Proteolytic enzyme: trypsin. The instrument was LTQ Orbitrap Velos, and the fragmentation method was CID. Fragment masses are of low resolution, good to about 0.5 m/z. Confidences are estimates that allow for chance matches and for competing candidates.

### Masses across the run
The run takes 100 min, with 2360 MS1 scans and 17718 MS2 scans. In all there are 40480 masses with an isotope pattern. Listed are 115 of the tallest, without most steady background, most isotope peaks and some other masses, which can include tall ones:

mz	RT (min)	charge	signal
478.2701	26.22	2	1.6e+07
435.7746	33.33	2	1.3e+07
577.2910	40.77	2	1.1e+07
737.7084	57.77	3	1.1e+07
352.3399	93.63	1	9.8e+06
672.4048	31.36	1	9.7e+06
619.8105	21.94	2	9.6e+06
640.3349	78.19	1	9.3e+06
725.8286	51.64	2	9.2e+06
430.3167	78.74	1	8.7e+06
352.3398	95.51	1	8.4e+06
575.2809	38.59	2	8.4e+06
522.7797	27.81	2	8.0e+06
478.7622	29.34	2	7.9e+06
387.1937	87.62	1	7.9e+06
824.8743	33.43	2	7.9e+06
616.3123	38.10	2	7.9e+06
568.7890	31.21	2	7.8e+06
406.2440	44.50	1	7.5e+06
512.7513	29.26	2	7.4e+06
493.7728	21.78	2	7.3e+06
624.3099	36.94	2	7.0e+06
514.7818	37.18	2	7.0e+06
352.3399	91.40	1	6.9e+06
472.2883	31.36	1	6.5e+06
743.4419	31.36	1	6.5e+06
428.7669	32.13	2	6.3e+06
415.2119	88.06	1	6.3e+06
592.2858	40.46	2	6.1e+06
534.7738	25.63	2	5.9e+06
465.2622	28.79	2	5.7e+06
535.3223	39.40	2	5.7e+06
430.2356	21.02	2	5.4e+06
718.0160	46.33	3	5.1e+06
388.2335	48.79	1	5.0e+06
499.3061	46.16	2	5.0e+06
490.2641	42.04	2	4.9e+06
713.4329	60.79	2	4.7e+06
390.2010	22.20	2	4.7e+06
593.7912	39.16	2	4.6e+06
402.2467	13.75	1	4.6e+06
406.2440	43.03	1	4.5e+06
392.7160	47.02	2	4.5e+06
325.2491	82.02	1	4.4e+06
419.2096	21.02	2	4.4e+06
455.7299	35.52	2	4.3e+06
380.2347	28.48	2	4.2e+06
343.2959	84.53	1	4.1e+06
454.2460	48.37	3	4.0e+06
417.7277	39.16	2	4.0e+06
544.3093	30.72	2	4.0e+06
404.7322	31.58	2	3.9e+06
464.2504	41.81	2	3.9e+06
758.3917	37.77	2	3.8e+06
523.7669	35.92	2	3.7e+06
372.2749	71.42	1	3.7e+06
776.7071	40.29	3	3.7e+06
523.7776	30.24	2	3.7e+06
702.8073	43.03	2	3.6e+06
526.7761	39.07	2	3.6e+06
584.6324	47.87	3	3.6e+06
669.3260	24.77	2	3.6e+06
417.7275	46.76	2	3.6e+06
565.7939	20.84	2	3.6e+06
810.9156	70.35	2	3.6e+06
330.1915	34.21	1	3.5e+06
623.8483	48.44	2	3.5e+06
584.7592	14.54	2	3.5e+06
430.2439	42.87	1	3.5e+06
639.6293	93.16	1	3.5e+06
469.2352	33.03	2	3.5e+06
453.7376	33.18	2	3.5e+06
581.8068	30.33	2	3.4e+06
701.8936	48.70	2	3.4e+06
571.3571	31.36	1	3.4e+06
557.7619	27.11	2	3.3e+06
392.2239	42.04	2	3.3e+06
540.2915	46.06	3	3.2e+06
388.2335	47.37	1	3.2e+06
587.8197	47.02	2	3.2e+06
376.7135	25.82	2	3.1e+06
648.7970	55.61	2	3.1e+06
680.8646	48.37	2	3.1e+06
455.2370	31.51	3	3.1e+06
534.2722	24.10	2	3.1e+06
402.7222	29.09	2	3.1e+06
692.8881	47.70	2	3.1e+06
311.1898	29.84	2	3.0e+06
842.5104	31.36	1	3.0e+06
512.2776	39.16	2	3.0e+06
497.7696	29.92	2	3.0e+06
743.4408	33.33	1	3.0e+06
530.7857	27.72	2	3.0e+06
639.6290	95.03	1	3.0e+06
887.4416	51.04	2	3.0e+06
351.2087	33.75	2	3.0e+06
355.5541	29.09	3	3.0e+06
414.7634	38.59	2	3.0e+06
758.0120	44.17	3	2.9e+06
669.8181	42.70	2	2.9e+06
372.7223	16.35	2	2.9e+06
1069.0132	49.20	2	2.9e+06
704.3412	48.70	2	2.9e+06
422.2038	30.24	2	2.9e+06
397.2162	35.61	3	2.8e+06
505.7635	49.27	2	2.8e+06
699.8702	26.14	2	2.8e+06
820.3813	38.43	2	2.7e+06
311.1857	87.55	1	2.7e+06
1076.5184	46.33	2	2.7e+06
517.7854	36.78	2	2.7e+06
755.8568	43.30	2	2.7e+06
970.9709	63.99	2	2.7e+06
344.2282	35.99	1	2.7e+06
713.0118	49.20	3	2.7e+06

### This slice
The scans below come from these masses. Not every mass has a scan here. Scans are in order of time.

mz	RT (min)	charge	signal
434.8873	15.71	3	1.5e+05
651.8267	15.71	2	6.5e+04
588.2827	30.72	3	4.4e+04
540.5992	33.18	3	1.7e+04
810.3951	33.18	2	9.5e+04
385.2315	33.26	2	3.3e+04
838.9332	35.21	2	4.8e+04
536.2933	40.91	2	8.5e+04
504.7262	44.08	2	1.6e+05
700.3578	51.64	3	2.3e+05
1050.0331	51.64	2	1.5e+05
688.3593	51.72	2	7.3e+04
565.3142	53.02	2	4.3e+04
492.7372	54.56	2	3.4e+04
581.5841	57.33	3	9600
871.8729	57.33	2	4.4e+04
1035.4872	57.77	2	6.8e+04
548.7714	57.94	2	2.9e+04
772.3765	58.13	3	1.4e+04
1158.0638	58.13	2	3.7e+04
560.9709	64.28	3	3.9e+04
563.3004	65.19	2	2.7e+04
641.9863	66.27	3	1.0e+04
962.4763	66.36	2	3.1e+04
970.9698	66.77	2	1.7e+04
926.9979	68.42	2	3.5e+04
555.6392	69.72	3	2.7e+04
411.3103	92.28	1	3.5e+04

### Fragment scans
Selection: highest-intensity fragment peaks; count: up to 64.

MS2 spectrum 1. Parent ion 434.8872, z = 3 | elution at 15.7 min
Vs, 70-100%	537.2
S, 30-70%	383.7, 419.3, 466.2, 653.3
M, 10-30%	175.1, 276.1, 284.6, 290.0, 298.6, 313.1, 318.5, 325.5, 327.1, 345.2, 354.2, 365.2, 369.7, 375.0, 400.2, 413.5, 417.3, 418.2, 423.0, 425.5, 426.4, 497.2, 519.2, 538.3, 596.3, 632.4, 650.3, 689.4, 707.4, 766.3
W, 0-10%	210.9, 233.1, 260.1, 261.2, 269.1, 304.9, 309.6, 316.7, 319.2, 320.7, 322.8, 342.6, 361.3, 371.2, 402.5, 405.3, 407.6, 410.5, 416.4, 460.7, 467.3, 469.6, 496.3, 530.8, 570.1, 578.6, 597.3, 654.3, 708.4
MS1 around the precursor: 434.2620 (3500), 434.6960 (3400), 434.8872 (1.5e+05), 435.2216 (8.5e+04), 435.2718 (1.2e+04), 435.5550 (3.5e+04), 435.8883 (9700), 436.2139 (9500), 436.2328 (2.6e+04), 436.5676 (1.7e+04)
Best candidate: SHASNVGIATAM[Oxidation]K, secure
Labelled peaks: 276.1: y2-H2O+, 298.6: b6++, 327.1: b7++, 354.2: y7++, 365.2: y3+, 383.7: b8++, 419.3: b9++, 466.2: y4+, 467.3: y4+ isotope, 469.6: b10++, 497.2: b5+, 519.2: y5-H2O+, 537.2: y5+, 538.3: y5+ isotope, 596.3: b6+, 597.3: b6+ isotope, 650.3: y6+, 653.3: b7+, 654.3: b7+ isotope, 707.4: y7+, 708.4: y7+ isotope, 766.3: b8+

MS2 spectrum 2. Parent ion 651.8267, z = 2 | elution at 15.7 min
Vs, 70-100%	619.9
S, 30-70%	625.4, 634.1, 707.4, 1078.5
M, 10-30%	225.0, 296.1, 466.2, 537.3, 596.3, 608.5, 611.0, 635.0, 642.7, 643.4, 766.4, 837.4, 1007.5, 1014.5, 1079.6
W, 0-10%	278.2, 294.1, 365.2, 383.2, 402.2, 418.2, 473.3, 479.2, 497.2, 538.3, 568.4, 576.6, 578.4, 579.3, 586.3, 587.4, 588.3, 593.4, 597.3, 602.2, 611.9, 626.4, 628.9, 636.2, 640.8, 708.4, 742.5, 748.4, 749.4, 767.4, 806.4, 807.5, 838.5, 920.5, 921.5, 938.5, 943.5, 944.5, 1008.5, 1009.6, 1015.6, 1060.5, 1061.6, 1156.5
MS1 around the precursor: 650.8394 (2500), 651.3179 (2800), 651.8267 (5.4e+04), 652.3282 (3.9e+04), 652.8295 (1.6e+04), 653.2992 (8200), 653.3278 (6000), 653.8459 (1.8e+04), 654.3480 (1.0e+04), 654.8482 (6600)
Same neutral mass as scan 1, at another charge and at about the same time. The peaks in common include scan 1's b5+, b6+, b8+, y4+, y5+ and y7+.
Best candidate: SHASNVGIATAM[Oxidation]K, secure
Labelled peaks: 225.0: b2+, 278.2: b3-H2O+, 294.1: y2+, 296.1: b3+, 383.2: b4+, 466.2: y4+, 479.2: b5-H2O+, 497.2: b5+, 537.3: y5+, 538.3: y5+ isotope, 578.4: b6-H2O+, 579.3: b6-NH3+, 596.3: b6+, 597.3: b6+ isotope, 608.5: y12++, 642.7: precursor-H2O++, 707.4: y7+, 708.4: y7+ isotope, 748.4: b8-H2O+, 766.4: b8+, 767.4: b8+ isotope, 806.4: y8+, 807.5: y8+ isotope, 837.4: b9+, 838.5: b9+ isotope, 920.5: y9+, 938.5: b10+, 1007.5: y10+, 1008.5: y10+ isotope, 1060.5: y11-H2O+, 1061.6: y11-H2O+ isotope, 1078.5: y11+, 1079.6: y11+ isotope, 1156.5: b12+

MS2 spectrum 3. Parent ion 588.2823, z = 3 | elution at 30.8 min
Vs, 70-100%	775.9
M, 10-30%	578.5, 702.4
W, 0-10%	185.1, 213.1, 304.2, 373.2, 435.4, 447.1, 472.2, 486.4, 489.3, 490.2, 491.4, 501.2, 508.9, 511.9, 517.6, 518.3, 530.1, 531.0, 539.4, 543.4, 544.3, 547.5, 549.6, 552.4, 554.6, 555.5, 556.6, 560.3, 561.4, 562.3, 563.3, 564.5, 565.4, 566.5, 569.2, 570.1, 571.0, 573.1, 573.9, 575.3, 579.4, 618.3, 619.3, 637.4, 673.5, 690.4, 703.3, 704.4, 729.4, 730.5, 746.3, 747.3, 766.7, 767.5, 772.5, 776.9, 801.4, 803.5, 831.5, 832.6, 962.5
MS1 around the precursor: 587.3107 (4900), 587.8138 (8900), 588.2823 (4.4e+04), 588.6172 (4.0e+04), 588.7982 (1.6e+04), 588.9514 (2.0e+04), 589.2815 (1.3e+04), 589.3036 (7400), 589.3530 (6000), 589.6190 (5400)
Best candidate: VLFGREEGQQQ[Deamidated]GEER, outside chance or VLFGREEGQ[Deamidated]QQGEER, outside chance or VLFGREEGQQ[Deamidated]QGEER, outside chance
The peaks do not settle the modification site.
Labelled peaks (best match): 185.1: a2+, 213.1: b2+, 490.2: y4+, 491.4: y4+ isotope, 508.9: b9++, 517.6: y13+++, 637.4: b11++, 702.4: b6+ or y12++, 730.5: b13++, 775.9: y13++, 832.6: y14++

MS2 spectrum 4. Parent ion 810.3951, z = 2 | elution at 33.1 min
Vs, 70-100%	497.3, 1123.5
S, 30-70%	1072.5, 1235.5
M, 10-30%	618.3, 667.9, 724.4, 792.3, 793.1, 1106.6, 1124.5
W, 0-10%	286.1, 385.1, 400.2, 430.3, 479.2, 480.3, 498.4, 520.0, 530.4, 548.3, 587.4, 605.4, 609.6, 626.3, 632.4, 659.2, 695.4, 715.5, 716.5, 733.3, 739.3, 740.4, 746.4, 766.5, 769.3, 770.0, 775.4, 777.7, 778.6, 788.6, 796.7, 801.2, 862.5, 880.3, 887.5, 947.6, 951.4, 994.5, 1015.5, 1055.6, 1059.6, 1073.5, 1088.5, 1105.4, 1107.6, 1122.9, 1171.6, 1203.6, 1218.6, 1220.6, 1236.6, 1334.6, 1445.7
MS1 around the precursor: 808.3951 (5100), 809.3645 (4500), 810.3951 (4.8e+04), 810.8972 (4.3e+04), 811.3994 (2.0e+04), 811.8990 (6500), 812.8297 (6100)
Best candidate: ATLVYGQM[Oxidation]NEPPGAR, secure
Labelled peaks: 385.1: b4+, 400.2: y4+, 479.2: y5-H2O+, 497.3: y5+, 498.4: y5+ isotope, 530.4: b5-H2O+, 548.3: b5+, 587.4: b6-H2O+, 605.4: b6+, 618.3: y11++, 626.3: y6+, 667.9: y12++, 724.4: y13++, 733.3: b7+, 740.4: y7+, 862.5: b8-H2O+, 880.3: b8+, 887.5: y8+, 994.5: b9+, 1015.5: y9+, 1055.6: y10-NH3+, 1072.5: y10+, 1073.5: y10+ isotope, 1105.4: b10-H2O+, 1106.6: b10-NH3+, 1107.6: b10-NH3+ isotope, 1123.5: b10+, 1124.5: b10+ isotope, 1203.6: b11-NH3+, 1218.6: y11-NH3+, 1220.6: b11+, 1235.5: y11+, 1236.6: y11+ isotope, 1334.6: y12+, 1445.7: b14+

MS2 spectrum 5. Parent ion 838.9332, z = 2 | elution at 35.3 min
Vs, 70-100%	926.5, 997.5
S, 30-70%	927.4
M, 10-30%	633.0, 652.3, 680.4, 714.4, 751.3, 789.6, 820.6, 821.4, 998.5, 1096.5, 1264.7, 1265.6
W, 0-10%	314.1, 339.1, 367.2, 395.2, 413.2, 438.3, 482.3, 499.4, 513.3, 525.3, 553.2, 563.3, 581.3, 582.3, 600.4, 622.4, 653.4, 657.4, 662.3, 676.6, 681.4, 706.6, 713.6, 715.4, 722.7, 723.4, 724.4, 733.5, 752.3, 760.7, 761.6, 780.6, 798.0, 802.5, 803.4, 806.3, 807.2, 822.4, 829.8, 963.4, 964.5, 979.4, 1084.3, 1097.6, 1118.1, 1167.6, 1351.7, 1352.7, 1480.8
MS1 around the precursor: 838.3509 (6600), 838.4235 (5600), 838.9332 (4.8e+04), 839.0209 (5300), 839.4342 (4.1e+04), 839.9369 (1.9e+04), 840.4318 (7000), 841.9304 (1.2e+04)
Best candidate: VPESPAVAPDGGSPAAVR, secure
Labelled peaks: 395.2: b4-H2O+, 413.2: b4+, 482.3: a5+, 499.4: y11++, 513.3: y5+, 553.2: a6+, 563.3: b6-H2O+, 581.3: b6+, 600.4: y6+, 633.0: y14++, 652.3: a7+, 657.4: y7+, 662.3: b7-H2O+, 680.4: b7+, 681.4: b7+ isotope, 714.4: y8+, 715.4: y8+ isotope, 723.4: a8+, 733.5: b8-H2O+, 751.3: b8+, 752.3: b8+ isotope, 789.6: y17++, 926.5: y10+, 927.4: y10+ isotope, 963.4: b10+, 964.5: b10+ isotope, 979.4: y11-H2O+, 997.5: y11+, 998.5: y11+ isotope, 1096.5: y12+, 1097.6: y12+ isotope, 1167.6: y13+, 1264.7: y14+, 1265.6: y14+ isotope, 1351.7: y15+, 1352.7: y15+ isotope, 1480.8: y16+

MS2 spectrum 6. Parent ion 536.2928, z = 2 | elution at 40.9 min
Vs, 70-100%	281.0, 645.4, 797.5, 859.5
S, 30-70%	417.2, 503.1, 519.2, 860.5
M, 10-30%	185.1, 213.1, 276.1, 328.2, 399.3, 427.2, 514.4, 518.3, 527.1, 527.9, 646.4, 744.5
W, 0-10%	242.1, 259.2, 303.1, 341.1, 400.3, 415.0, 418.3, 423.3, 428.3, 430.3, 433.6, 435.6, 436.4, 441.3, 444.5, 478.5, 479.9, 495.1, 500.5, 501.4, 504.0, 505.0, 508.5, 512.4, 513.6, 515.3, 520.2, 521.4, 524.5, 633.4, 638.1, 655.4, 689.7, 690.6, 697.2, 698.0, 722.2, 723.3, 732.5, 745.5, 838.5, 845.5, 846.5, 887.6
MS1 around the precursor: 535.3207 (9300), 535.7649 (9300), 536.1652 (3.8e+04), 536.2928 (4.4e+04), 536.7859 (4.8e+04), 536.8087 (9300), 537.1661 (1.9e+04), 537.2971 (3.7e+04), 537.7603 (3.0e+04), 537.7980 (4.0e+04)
Best candidate: LVDVIDNGAR, probable
Labelled peaks: 185.1: a2+, 213.1: b2+, 303.1: y3+, 328.2: b3+, 399.3: a4+ or y4-H2O+, 417.2: y4+, 418.3: y4+ isotope, 427.2: b4+, 428.3: b4+ isotope, 527.1: precursor-H2O++, 645.4: y6+, 646.4: y6+ isotope, 655.4: b6+, 744.5: y7+, 745.5: y7+ isotope, 859.5: y8+, 860.5: y8+ isotope

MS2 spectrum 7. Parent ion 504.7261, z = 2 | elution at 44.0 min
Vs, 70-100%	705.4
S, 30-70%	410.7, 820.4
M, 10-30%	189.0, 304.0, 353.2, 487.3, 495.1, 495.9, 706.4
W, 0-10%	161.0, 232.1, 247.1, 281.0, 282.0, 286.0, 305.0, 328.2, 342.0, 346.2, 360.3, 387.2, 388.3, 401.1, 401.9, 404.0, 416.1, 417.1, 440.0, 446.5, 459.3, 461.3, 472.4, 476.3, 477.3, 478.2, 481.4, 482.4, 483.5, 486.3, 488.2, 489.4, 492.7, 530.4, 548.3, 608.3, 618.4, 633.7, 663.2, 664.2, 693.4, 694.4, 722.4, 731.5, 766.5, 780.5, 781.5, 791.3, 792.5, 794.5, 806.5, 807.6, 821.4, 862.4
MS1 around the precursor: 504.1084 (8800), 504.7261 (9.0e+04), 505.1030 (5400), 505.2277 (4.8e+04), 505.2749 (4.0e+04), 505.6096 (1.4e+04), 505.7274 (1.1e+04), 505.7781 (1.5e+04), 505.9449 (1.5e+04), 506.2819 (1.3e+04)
Best candidate: GMDPFDQAK, secure
Labelled peaks: 161.0: a2+, 189.0: b2+, 304.0: b3+, 346.2: y3+, 353.2: y6++, 401.1: b4+, 410.7: y7++, 461.3: y4+, 476.3: y8++, 495.9: precursor-H2O++, 548.3: b5+, 608.3: y5+, 663.2: b6+, 664.2: b6+ isotope, 705.4: y6+, 706.4: y6+ isotope, 791.3: b7+, 792.5: b7+ isotope, 820.4: y7+, 821.4: y7+ isotope, 862.4: b8+

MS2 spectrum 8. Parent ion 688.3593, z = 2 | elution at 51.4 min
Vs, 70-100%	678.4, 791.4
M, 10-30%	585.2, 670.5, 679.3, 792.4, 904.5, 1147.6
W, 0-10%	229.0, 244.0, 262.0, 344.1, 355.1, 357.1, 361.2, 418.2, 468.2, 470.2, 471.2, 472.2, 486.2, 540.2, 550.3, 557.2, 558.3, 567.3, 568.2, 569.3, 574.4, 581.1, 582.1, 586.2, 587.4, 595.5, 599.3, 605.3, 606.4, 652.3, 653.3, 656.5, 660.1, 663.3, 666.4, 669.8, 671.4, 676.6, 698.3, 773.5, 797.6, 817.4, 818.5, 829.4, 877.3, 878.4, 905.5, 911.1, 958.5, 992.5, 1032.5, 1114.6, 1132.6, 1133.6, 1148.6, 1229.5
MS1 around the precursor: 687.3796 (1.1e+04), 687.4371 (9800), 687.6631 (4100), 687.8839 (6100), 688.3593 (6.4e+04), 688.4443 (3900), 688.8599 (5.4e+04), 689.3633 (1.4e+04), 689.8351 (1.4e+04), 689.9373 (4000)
Best candidate: VEDQILPYGVDK, secure
Labelled peaks: 229.0: b2+, 244.0: y2-H2O+, 262.0: y2+, 344.1: b3+, 361.2: y3+, 418.2: y4+, 472.2: b4+, 557.2: a5+, 567.3: b5-H2O+, 568.2: b5-NH3+, 569.3: b5-NH3+ isotope, 581.1: y5+, 582.1: y5+ isotope, 585.2: b5+, 586.2: b5+ isotope, 678.4: y6+, 698.3: b6+, 791.4: y7+, 792.4: y7+ isotope, 904.5: y8+, 905.5: y8+ isotope, 958.5: b8+, 1032.5: y9+, 1114.6: b10+, 1147.6: y10+, 1148.6: y10+ isotope, 1229.5: b11+

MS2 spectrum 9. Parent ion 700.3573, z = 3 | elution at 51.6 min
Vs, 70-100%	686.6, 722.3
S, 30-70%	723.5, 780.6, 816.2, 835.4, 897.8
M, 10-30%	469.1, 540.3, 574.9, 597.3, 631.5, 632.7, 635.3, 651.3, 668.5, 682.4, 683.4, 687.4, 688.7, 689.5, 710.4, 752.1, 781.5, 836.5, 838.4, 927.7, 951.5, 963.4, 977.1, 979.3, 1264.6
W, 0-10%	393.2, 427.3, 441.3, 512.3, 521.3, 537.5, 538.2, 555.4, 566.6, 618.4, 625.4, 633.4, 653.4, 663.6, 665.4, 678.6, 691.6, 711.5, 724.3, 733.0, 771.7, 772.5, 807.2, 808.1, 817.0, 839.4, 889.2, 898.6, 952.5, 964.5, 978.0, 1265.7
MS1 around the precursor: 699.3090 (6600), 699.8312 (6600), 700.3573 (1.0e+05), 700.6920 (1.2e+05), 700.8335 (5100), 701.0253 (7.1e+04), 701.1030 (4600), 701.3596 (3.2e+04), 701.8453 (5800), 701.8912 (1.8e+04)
Best candidate: AAYYAGIQIGQQISNQM[Oxidation]VK, secure
Labelled peaks: 393.2: y3+, 469.1: b4+, 521.3: y4+, 540.3: b5+, 574.9: y10++, 597.3: b6+, 631.5: y11++, 635.3: y5+, 689.5: b13++, 710.4: b7+, 711.5: b7+ isotope, 722.3: y6+, 723.5: y6+ isotope, 733.0: b14++, 752.1: y13++, 780.6: y14++, 816.2: y15++, 835.4: y7+, 836.5: y7+ isotope, 838.4: b8+, 839.4: b8+ isotope, 897.8: y16++, 927.7: b17++, 951.5: b9+, 952.5: b9+ isotope, 963.4: y8+, 964.5: y8+ isotope, 977.1: b18++, 979.3: y17++, 1264.6: b12+, 1265.7: b12+ isotope

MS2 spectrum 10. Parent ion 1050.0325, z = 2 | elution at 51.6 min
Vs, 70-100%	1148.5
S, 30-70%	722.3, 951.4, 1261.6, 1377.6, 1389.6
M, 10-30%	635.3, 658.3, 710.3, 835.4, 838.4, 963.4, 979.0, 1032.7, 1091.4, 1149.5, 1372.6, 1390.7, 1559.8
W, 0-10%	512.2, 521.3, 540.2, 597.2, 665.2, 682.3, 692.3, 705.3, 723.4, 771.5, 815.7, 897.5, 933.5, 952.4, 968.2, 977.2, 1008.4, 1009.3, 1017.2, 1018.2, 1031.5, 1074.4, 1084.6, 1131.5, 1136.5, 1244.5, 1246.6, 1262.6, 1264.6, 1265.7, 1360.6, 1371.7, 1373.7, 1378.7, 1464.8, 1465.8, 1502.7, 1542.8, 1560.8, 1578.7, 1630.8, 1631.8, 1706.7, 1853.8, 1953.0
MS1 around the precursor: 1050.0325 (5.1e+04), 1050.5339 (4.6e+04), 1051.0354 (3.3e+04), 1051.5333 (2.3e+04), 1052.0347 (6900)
The same neutral mass as scan 9, at another charge and at about the same time. The peaks in common include that scan's b12+, y4+, y5+, y6+, y7+, y8+, y16++ and y17++.
Best candidate: AAYYAGIQIGQQISNQM[Oxidation]VK, secure
Labelled peaks: 512.2: a5+, 521.3: y4+, 540.2: b5+, 597.2: b6+, 635.3: y5+, 682.3: a7+, 692.3: b7-H2O+, 705.3: y6-NH3+, 710.3: b7+, 722.3: y6+, 723.4: y6+ isotope, 835.4: y7+, 838.4: b8+, 897.5: y16++, 933.5: b9-H2O+, 951.4: b9+, 952.4: b9+ isotope, 963.4: y8+, 979.0: y17++, 1008.4: b10+, 1074.4: y9-NH3+, 1091.4: y9+, 1131.5: y10-NH3+, 1136.5: b11+, 1148.5: y10+, 1149.5: y10+ isotope, 1244.5: y11-NH3+, 1246.6: b12-H2O+, 1261.6: y11+, 1262.6: y11+ isotope, 1264.6: b12+, 1265.7: b12+ isotope, 1360.6: b13-NH3+, 1371.7: y12-H2O+, 1372.6: y12-NH3+, 1373.7: y12-NH3+ isotope, 1377.6: b13+, 1378.7: b13+ isotope, 1389.6: y12+, 1390.7: y12+ isotope, 1464.8: b14+, 1465.8: b14+ isotope, 1502.7: y13+, 1542.8: y14-NH3+, 1559.8: y14+, 1578.7: b15+, 1630.8: y15+, 1631.8: y15+ isotope, 1706.7: b16+, 1853.8: b17+, 1953.0: b18+

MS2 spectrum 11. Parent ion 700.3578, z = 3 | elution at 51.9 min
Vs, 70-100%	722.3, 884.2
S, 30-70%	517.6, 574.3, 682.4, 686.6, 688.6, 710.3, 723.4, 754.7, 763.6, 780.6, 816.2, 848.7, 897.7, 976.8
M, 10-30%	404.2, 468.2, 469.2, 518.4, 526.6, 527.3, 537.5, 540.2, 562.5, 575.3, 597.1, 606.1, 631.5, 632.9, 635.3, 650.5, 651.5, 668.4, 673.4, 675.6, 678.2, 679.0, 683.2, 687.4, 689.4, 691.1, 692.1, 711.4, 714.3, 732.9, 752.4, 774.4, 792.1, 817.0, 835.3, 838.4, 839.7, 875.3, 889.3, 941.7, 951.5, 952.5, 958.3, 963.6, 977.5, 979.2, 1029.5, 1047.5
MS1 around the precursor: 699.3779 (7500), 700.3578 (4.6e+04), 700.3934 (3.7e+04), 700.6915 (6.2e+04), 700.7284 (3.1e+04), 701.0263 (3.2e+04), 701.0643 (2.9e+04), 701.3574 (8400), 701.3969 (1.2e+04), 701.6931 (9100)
Same neutral mass as scan 10, at another charge and at about the same time. Shared peaks include that scan's b8+, b9+, y5+, y6+, y7+, y8+, y16++ and y17++.
Best candidate: AAYYAGIQIGQQISNQM[Oxidation]VK, secure
Labelled peaks: 540.2: b5+, 631.5: y11++, 632.9: b12++, 635.3: y5+, 710.3: b7+, 711.4: b7+ isotope, 722.3: y6+, 723.4: y6+ isotope, 732.9: b14++, 780.6: y14++, 816.2: y15++, 835.3: y7+, 838.4: b8+, 897.7: y16++, 951.5: b9+, 952.5: b9+ isotope, 963.6: y8+, 976.8: b18++, 979.2: y17++

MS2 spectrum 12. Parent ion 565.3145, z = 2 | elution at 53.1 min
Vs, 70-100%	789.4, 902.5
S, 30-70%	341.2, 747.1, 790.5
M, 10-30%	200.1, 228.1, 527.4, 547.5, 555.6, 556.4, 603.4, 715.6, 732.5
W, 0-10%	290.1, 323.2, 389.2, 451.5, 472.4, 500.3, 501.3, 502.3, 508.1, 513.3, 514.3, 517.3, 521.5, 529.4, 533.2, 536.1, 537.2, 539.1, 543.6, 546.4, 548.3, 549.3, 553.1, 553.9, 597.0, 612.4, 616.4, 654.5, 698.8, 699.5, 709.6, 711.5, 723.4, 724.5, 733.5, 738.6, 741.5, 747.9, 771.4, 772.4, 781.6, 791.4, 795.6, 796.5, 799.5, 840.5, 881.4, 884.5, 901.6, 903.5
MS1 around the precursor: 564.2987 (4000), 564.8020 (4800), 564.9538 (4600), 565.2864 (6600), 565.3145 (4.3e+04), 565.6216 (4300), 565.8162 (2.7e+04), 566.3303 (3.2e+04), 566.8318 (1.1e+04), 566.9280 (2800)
Best candidate: NLLGETLVDR, secure
Labelled peaks: 200.1: a2+, 228.1: b2+, 290.1: y2+, 323.2: b3-H2O+, 341.2: b3+, 389.2: y3+, 502.3: y4+, 527.4: b5+, 556.4: precursor-H2O++, 603.4: y5+, 723.4: b7-H2O+, 724.5: b7-NH3+, 732.5: y6+, 733.5: y6+ isotope, 741.5: b7+, 771.4: y7-H2O+, 789.4: y7+, 790.5: y7+ isotope, 840.5: b8+, 884.5: y8-H2O+, 902.5: y8+, 903.5: y8+ isotope

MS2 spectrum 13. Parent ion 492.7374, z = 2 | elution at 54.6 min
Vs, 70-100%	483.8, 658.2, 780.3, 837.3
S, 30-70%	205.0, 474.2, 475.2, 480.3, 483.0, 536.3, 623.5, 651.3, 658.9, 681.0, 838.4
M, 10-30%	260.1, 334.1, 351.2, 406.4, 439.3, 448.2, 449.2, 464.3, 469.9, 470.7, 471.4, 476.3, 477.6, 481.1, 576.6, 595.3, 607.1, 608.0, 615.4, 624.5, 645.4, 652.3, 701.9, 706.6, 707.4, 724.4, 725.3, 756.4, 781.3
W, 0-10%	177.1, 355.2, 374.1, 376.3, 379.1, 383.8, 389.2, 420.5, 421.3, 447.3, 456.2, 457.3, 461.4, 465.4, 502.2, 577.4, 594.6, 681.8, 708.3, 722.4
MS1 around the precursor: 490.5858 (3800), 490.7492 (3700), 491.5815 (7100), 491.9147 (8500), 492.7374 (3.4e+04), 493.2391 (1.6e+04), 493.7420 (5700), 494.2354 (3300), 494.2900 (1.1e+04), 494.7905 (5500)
Best candidate: FGEDFELK, secure
Labelled peaks: 177.1: a2+, 205.0: b2+, 260.1: y2+, 334.1: b3+, 389.2: y3+, 449.2: b4+, 483.8: precursor-H2O++, 536.3: y4+, 651.3: y5+, 652.3: y5+ isotope, 780.3: y6+, 781.3: y6+ isotope, 837.3: y7+

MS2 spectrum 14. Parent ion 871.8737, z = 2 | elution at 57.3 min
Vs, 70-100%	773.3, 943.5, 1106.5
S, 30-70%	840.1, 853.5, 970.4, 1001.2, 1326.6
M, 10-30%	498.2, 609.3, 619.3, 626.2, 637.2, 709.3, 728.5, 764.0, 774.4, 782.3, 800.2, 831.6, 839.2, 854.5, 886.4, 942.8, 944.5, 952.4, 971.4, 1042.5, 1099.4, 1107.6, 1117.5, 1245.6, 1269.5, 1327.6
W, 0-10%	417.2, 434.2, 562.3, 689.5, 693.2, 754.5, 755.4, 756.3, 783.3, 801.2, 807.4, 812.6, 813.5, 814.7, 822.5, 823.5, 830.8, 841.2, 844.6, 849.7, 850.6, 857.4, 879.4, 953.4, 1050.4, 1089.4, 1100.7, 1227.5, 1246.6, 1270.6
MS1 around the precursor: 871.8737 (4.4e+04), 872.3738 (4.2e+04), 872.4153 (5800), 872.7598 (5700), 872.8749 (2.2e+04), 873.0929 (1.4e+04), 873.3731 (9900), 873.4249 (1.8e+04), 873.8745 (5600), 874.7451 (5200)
Best candidate: TDAEGYYGIFQGM[Oxidation]M[Oxidation]K, secure
Labelled peaks: 417.2: b4+, 498.2: y4+, 619.3: b6-H2O+, 626.2: y5+, 637.2: b6+, 728.5: y12++, 764.0: y13++, 773.3: y6+, 774.4: y6+ isotope, 782.3: b7-H2O+, 783.3: b7-H2O+ isotope, 800.2: b7+, 801.2: b7+ isotope, 857.4: b8+, 886.4: y7+, 943.5: y8+, 944.5: y8+ isotope, 952.4: b9-H2O+, 970.4: b9+, 971.4: b9+ isotope, 1099.4: b10-H2O+, 1106.5: y9+, 1107.6: y9+ isotope, 1117.5: b10+, 1227.5: b11-H2O+, 1245.6: b11+, 1246.6: b11+ isotope, 1269.5: y10+, 1270.6: y10+ isotope, 1326.6: y11+, 1327.6: y11+ isotope

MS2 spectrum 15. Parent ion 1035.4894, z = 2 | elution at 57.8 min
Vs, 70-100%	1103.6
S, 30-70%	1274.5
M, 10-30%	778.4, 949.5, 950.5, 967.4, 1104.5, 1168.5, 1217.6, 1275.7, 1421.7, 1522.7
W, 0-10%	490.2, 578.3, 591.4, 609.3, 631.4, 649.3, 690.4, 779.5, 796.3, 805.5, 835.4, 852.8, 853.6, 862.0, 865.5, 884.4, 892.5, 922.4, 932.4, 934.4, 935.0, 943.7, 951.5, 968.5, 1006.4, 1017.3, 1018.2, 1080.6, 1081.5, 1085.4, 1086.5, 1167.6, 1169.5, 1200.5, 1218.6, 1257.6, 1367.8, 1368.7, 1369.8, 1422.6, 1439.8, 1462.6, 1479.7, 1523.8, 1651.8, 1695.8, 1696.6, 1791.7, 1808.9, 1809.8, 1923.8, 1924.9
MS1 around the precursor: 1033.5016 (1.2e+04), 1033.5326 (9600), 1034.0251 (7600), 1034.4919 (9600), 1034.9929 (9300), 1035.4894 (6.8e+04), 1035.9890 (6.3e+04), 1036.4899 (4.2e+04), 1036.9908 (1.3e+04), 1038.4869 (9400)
Best candidate: ALYAETFGNPNSDVTDIDK, secure
Labelled peaks: 490.2: y4+, 591.4: y5+, 609.3: y11++, 631.4: b6-H2O+, 649.3: b6+, 690.4: y6+, 778.4: b7-H2O+, 779.5: b7-H2O+ isotope, 796.3: b7+, 805.5: y7+, 835.4: b8-H2O+, 853.6: b8+, 862.0: y16++, 892.5: y8+, 943.7: y17++, 949.5: b9-H2O+, 950.5: b9-NH3+, 951.5: b9-NH3+ isotope, 967.4: b9+, 968.5: b9+ isotope, 1006.4: y9+, 1085.4: y10-H2O+, 1086.5: y10-NH3+, 1103.6: y10+, 1104.5: y10+ isotope, 1200.5: y11-NH3+, 1217.6: y11+, 1218.6: y11+ isotope, 1257.6: y12-NH3+, 1274.5: y12+, 1275.7: y12+ isotope, 1421.7: y13+, 1422.6: y13+ isotope, 1462.6: b14-NH3+, 1479.7: b14+, 1522.7: y14+, 1523.8: y14+ isotope, 1651.8: y15+, 1695.8: b16+, 1696.6: b16+ isotope, 1791.7: b17-NH3+, 1808.9: b17+, 1809.8: b17+ isotope, 1923.8: b18+, 1924.9: b18+ isotope

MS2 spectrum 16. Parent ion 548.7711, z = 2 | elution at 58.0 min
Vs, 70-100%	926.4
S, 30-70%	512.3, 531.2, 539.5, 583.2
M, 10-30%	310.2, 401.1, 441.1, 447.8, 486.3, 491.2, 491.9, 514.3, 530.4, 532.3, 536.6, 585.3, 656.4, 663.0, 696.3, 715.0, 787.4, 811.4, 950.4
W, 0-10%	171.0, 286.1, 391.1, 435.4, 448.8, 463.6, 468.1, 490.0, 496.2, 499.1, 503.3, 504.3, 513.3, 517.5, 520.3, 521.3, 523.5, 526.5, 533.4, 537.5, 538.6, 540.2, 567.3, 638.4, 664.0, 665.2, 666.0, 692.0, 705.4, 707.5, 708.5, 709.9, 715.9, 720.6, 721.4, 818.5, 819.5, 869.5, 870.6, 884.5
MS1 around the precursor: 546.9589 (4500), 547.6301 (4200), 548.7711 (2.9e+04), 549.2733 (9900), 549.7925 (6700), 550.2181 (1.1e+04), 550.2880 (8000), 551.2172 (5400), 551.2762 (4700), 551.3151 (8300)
Best candidate: GIDDIAAMYK, secure
Labelled peaks: 171.0: b2+, 286.1: b3+, 310.2: y2+, 401.1: b4+, 441.1: y3+, 486.3: a5+, 496.2: b5-H2O+, 512.3: y4+, 513.3: y4+ isotope, 514.3: b5+, 520.3: y9++, 539.5: precursor-H2O++, 567.3: b6-H2O+, 583.2: y5+, 585.3: b6+, 638.4: b7-H2O+, 656.4: b7+, 696.3: y6+, 787.4: b8+, 811.4: y7+, 926.4: y8+, 950.4: b9+

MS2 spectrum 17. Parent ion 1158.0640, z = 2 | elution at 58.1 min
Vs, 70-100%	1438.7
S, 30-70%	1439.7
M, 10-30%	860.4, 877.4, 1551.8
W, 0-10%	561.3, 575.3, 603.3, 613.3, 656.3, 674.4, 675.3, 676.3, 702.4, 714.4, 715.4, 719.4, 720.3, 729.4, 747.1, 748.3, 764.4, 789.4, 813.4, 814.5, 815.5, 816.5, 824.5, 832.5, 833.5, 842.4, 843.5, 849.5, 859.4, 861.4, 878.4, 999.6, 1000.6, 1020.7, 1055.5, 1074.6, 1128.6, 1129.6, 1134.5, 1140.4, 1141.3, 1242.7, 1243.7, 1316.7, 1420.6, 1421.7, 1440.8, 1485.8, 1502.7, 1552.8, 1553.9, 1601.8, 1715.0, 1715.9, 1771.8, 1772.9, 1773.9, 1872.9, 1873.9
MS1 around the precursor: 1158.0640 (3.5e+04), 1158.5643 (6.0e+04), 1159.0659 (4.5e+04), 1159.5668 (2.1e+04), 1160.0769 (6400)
Best candidate: WANATGYIPVNESVVTSSEYK, secure
Labelled peaks: 613.3: y5+, 714.4: y6+, 715.4: y6+ isotope, 764.4: b7+, 813.4: y7+, 814.5: y7+ isotope, 859.4: b8-H2O+, 860.4: b8-NH3+, 861.4: b8-NH3+ isotope, 877.4: b8+, 878.4: b8+ isotope, 999.6: y9+, 1000.6: y9+ isotope, 1242.7: y11+, 1243.7: y11+ isotope, 1316.7: b12+, 1421.7: y13-NH3+, 1438.7: y13+, 1439.7: y13+ isotope, 1502.7: b14+, 1551.8: y14+, 1552.8: y14+ isotope, 1601.8: b15+

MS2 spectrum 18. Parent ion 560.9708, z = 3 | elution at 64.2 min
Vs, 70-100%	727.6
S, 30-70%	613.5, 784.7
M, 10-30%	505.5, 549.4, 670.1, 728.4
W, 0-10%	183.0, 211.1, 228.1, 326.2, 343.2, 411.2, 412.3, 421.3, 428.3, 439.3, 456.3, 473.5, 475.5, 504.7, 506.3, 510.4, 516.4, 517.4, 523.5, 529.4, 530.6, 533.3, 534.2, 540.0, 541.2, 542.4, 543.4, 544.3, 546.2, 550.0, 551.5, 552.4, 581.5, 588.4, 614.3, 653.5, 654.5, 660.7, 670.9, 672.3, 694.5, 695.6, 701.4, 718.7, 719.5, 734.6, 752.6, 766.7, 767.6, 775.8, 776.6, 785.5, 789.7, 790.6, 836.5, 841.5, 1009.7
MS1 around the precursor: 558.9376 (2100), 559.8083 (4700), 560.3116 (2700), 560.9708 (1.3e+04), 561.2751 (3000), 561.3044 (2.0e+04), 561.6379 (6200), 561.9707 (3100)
Best candidate: INDLTDPAM[Oxidation]LAHLLK, secure
Labelled peaks: 228.1: b2+, 343.2: b3+, 439.3: b4-NH3+, 456.3: b4+, 505.5: y9++, 510.4: y4+, 581.5: y5+, 613.5: y11++, 670.1: y12++, 694.5: y6+, 727.6: y13++, 784.7: y14++, 1009.7: y9+

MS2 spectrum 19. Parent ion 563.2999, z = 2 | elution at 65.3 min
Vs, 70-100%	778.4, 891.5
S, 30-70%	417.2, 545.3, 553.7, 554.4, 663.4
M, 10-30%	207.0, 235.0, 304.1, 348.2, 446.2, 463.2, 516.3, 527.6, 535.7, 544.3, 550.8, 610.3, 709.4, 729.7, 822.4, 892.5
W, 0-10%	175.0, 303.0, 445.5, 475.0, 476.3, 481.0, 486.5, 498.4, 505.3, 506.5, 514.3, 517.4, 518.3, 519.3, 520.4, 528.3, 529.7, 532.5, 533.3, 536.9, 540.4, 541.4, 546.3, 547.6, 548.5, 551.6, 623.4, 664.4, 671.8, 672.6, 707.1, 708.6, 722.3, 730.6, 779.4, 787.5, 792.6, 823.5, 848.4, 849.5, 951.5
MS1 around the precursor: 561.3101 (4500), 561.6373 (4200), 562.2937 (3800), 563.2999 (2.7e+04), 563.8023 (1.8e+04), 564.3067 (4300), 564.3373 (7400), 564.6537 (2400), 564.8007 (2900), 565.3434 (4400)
Best candidate: AYLDFVIER, secure
Labelled peaks: 175.0: y1+, 207.0: a2+, 235.0: b2+, 304.1: y2+, 348.2: b3+, 417.2: y3+, 446.2: y7++, 463.2: b4+, 498.4: y4-H2O+, 516.3: y4+, 517.4: y4+ isotope, 554.4: precursor-H2O++, 610.3: b5+, 663.4: y5+, 664.4: y5+ isotope, 709.4: b6+, 778.4: y6+, 779.4: y6+ isotope, 822.4: b7+, 823.5: b7+ isotope, 891.5: y7+, 892.5: y7+ isotope, 951.5: b8+

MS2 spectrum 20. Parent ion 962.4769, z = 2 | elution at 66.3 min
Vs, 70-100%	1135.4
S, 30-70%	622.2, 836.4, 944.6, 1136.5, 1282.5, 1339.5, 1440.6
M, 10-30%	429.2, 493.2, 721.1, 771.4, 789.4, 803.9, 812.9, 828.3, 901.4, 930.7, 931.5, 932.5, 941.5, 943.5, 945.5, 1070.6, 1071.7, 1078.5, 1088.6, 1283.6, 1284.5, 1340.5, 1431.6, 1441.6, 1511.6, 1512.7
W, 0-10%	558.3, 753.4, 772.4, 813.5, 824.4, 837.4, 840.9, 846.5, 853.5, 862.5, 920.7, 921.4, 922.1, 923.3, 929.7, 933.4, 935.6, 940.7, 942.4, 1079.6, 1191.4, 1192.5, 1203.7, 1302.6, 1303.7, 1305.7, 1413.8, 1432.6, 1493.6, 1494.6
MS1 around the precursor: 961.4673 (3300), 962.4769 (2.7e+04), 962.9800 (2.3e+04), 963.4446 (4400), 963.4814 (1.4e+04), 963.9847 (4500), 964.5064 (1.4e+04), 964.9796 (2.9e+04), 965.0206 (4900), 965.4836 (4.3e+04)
Best candidate: VTVLATGFGLEDVEGM[Oxidation]NR, secure
Labelled peaks: 493.2: y4+, 622.2: y5+, 721.1: y6+ or y13++, 771.4: b8-H2O+, 772.4: b8-H2O+ isotope, 789.4: b8+, 812.9: y15++, 828.3: b9-H2O+, 836.4: y7+, 837.4: y7+ isotope, 846.5: b9+, 862.5: y16++, 931.5: a10+, 941.5: b10-H2O+, 942.4: b10-H2O+ isotope, 1070.6: b11-H2O+, 1071.7: b11-H2O+ isotope, 1078.5: y9+, 1079.6: y9+ isotope, 1088.6: b11+, 1135.4: y10+, 1136.5: y10+ isotope, 1203.7: b12+, 1282.5: y11+, 1283.6: y11+ isotope, 1284.5: b13-H2O+, 1302.6: b13+, 1303.7: b13+ isotope, 1339.5: y12+, 1340.5: y12+ isotope, 1413.8: b14-H2O+, 1431.6: b14+, 1432.6: b14+ isotope, 1440.6: y13+, 1441.6: y13+ isotope, 1493.6: y14-H2O+, 1511.6: y14+, 1512.7: y14+ isotope

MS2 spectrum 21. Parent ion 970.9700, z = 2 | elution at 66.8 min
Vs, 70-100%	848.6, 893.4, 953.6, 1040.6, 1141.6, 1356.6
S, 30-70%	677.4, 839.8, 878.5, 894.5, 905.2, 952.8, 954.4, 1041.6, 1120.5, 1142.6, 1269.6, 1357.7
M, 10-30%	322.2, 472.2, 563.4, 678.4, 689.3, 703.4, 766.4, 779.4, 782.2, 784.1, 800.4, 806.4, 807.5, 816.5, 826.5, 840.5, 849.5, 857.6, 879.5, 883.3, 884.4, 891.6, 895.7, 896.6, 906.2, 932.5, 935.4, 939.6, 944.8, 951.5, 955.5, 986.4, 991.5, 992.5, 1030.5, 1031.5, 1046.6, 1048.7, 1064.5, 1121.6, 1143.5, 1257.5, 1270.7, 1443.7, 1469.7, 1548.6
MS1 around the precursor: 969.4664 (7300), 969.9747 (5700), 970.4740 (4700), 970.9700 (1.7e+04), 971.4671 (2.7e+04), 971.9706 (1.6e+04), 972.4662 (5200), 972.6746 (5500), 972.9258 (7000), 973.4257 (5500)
Best candidate: LNDELSQTFSENQIFR, secure
Labelled peaks: 322.2: y2+, 472.2: b4+, 563.4: y4+, 677.4: y5+, 678.4: y5+ isotope, 800.4: b7+, 806.4: y6+, 807.5: y6+ isotope, 857.6: y14++, 893.4: y7+, 894.5: y7+ isotope, 1030.5: b9-H2O+, 1040.6: y8+, 1041.6: y8+ isotope, 1141.6: y9+, 1142.6: y9+ isotope, 1269.6: y10+, 1270.7: y10+ isotope, 1356.6: y11+, 1357.7: y11+ isotope, 1469.7: y12+

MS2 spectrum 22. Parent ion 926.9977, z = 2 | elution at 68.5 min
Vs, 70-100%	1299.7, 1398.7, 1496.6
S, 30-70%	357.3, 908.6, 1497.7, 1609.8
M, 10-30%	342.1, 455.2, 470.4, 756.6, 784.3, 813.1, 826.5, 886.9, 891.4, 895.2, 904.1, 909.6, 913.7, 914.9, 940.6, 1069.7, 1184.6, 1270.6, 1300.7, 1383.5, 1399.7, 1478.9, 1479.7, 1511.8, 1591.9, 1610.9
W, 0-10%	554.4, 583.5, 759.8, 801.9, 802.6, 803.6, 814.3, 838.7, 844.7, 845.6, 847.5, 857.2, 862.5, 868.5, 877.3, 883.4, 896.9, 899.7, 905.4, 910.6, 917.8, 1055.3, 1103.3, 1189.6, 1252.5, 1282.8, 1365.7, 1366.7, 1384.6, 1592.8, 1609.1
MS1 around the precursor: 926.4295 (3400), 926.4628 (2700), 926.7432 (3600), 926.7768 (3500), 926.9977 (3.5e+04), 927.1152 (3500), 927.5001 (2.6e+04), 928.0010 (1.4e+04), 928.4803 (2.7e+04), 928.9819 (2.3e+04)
Best candidate: EVLIVDDENNELILPK, secure
Labelled peaks: 342.1: b3+, 357.3: y3+, 455.2: b4+, 470.4: y4+, 554.4: b5+, 583.5: y5+, 756.6: y13++, 813.1: y14++, 826.5: y7+, 862.5: y15++, 940.6: y8+, 1069.7: y9+, 1184.6: y10+, 1252.5: b11-H2O+, 1270.6: b11+, 1299.7: y11+, 1300.7: y11+ isotope, 1365.7: b12-H2O+, 1366.7: b12-NH3+, 1398.7: y12+, 1399.7: y12+ isotope, 1479.7: b13-NH3+, 1496.6: b13+, 1497.7: b13+ isotope, 1511.8: y13+, 1591.9: b14-H2O+, 1609.8: b14+, 1610.9: b14+ isotope

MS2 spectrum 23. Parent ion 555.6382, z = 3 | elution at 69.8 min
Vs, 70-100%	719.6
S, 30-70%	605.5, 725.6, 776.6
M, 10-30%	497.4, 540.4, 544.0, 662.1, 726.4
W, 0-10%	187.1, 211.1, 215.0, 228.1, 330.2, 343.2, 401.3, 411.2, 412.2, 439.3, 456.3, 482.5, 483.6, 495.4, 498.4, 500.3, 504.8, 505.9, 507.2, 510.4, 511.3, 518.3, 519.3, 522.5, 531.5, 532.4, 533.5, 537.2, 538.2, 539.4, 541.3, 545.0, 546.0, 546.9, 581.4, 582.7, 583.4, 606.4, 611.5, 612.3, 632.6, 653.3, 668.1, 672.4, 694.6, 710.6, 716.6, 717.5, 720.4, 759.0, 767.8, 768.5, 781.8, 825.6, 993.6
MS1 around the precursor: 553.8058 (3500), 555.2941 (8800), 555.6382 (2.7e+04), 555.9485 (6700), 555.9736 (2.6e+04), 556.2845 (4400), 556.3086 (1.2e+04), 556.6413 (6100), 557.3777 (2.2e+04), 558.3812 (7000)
Compared with scan 18, this peptide measures about 16.00 Da lighter. The peaks in common include scan 18's b2+, b3+, b4+, y4+ and y5+. Moved by the same mass, divided by the ion's charge: scan 18's y9+ to 993.6, y9++ to 497.4, y11++ to 605.5, y12++ to 662.1, y13++ to 719.6.
Best candidate: INDLTDPAMLAHLLK, secure
Labelled peaks: 228.1: b2+, 343.2: b3+, 439.3: b4-NH3+, 456.3: b4+, 497.4: y9++, 510.4: y4+, 540.4: b5-NH3+, 541.3: b5-NH3+ isotope, 546.0: y10-H2O++, 581.4: y5+, 605.5: y11++, 662.1: y12++, 719.6: y13++, 776.6: y14++, 825.6: y7+, 993.6: y9+

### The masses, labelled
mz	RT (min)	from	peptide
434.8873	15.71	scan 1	SHASNVGIATAM[Oxidation]K
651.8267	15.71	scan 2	SHASNVGIATAM[Oxidation]K
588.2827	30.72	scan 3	VLFGREEGQQQ[Deamidated]GEER (site uncertain)
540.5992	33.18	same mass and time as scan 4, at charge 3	ATLVYGQM[Oxidation]NEPPGAR
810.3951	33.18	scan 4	ATLVYGQM[Oxidation]NEPPGAR
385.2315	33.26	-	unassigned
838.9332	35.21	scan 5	VPESPAVAPDGGSPAAVR
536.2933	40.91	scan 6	LVDVIDNGAR
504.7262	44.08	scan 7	GMDPFDQAK
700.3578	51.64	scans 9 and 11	AAYYAGIQIGQQISNQM[Oxidation]VK
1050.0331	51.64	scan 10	AAYYAGIQIGQQISNQM[Oxidation]VK
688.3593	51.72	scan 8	VEDQILPYGVDK
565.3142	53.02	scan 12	NLLGETLVDR
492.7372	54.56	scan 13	FGEDFELK
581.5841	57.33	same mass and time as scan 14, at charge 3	TDAEGYYGIFQGM[Oxidation]M[Oxidation]K
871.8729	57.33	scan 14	TDAEGYYGIFQGM[Oxidation]M[Oxidation]K
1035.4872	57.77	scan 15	ALYAETFGNPNSDVTDIDK
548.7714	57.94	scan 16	GIDDIAAMYK
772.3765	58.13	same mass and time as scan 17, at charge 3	WANATGYIPVNESVVTSSEYK
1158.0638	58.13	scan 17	WANATGYIPVNESVVTSSEYK
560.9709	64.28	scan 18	INDLTDPAM[Oxidation]LAHLLK
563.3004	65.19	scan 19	AYLDFVIER
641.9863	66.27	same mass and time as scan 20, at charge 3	VTVLATGFGLEDVEGM[Oxidation]NR
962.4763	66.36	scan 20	VTVLATGFGLEDVEGM[Oxidation]NR
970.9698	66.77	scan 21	LNDELSQTFSENQIFR
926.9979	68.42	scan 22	EVLIVDDENNELILPK
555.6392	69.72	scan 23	INDLTDPAMLAHLLK
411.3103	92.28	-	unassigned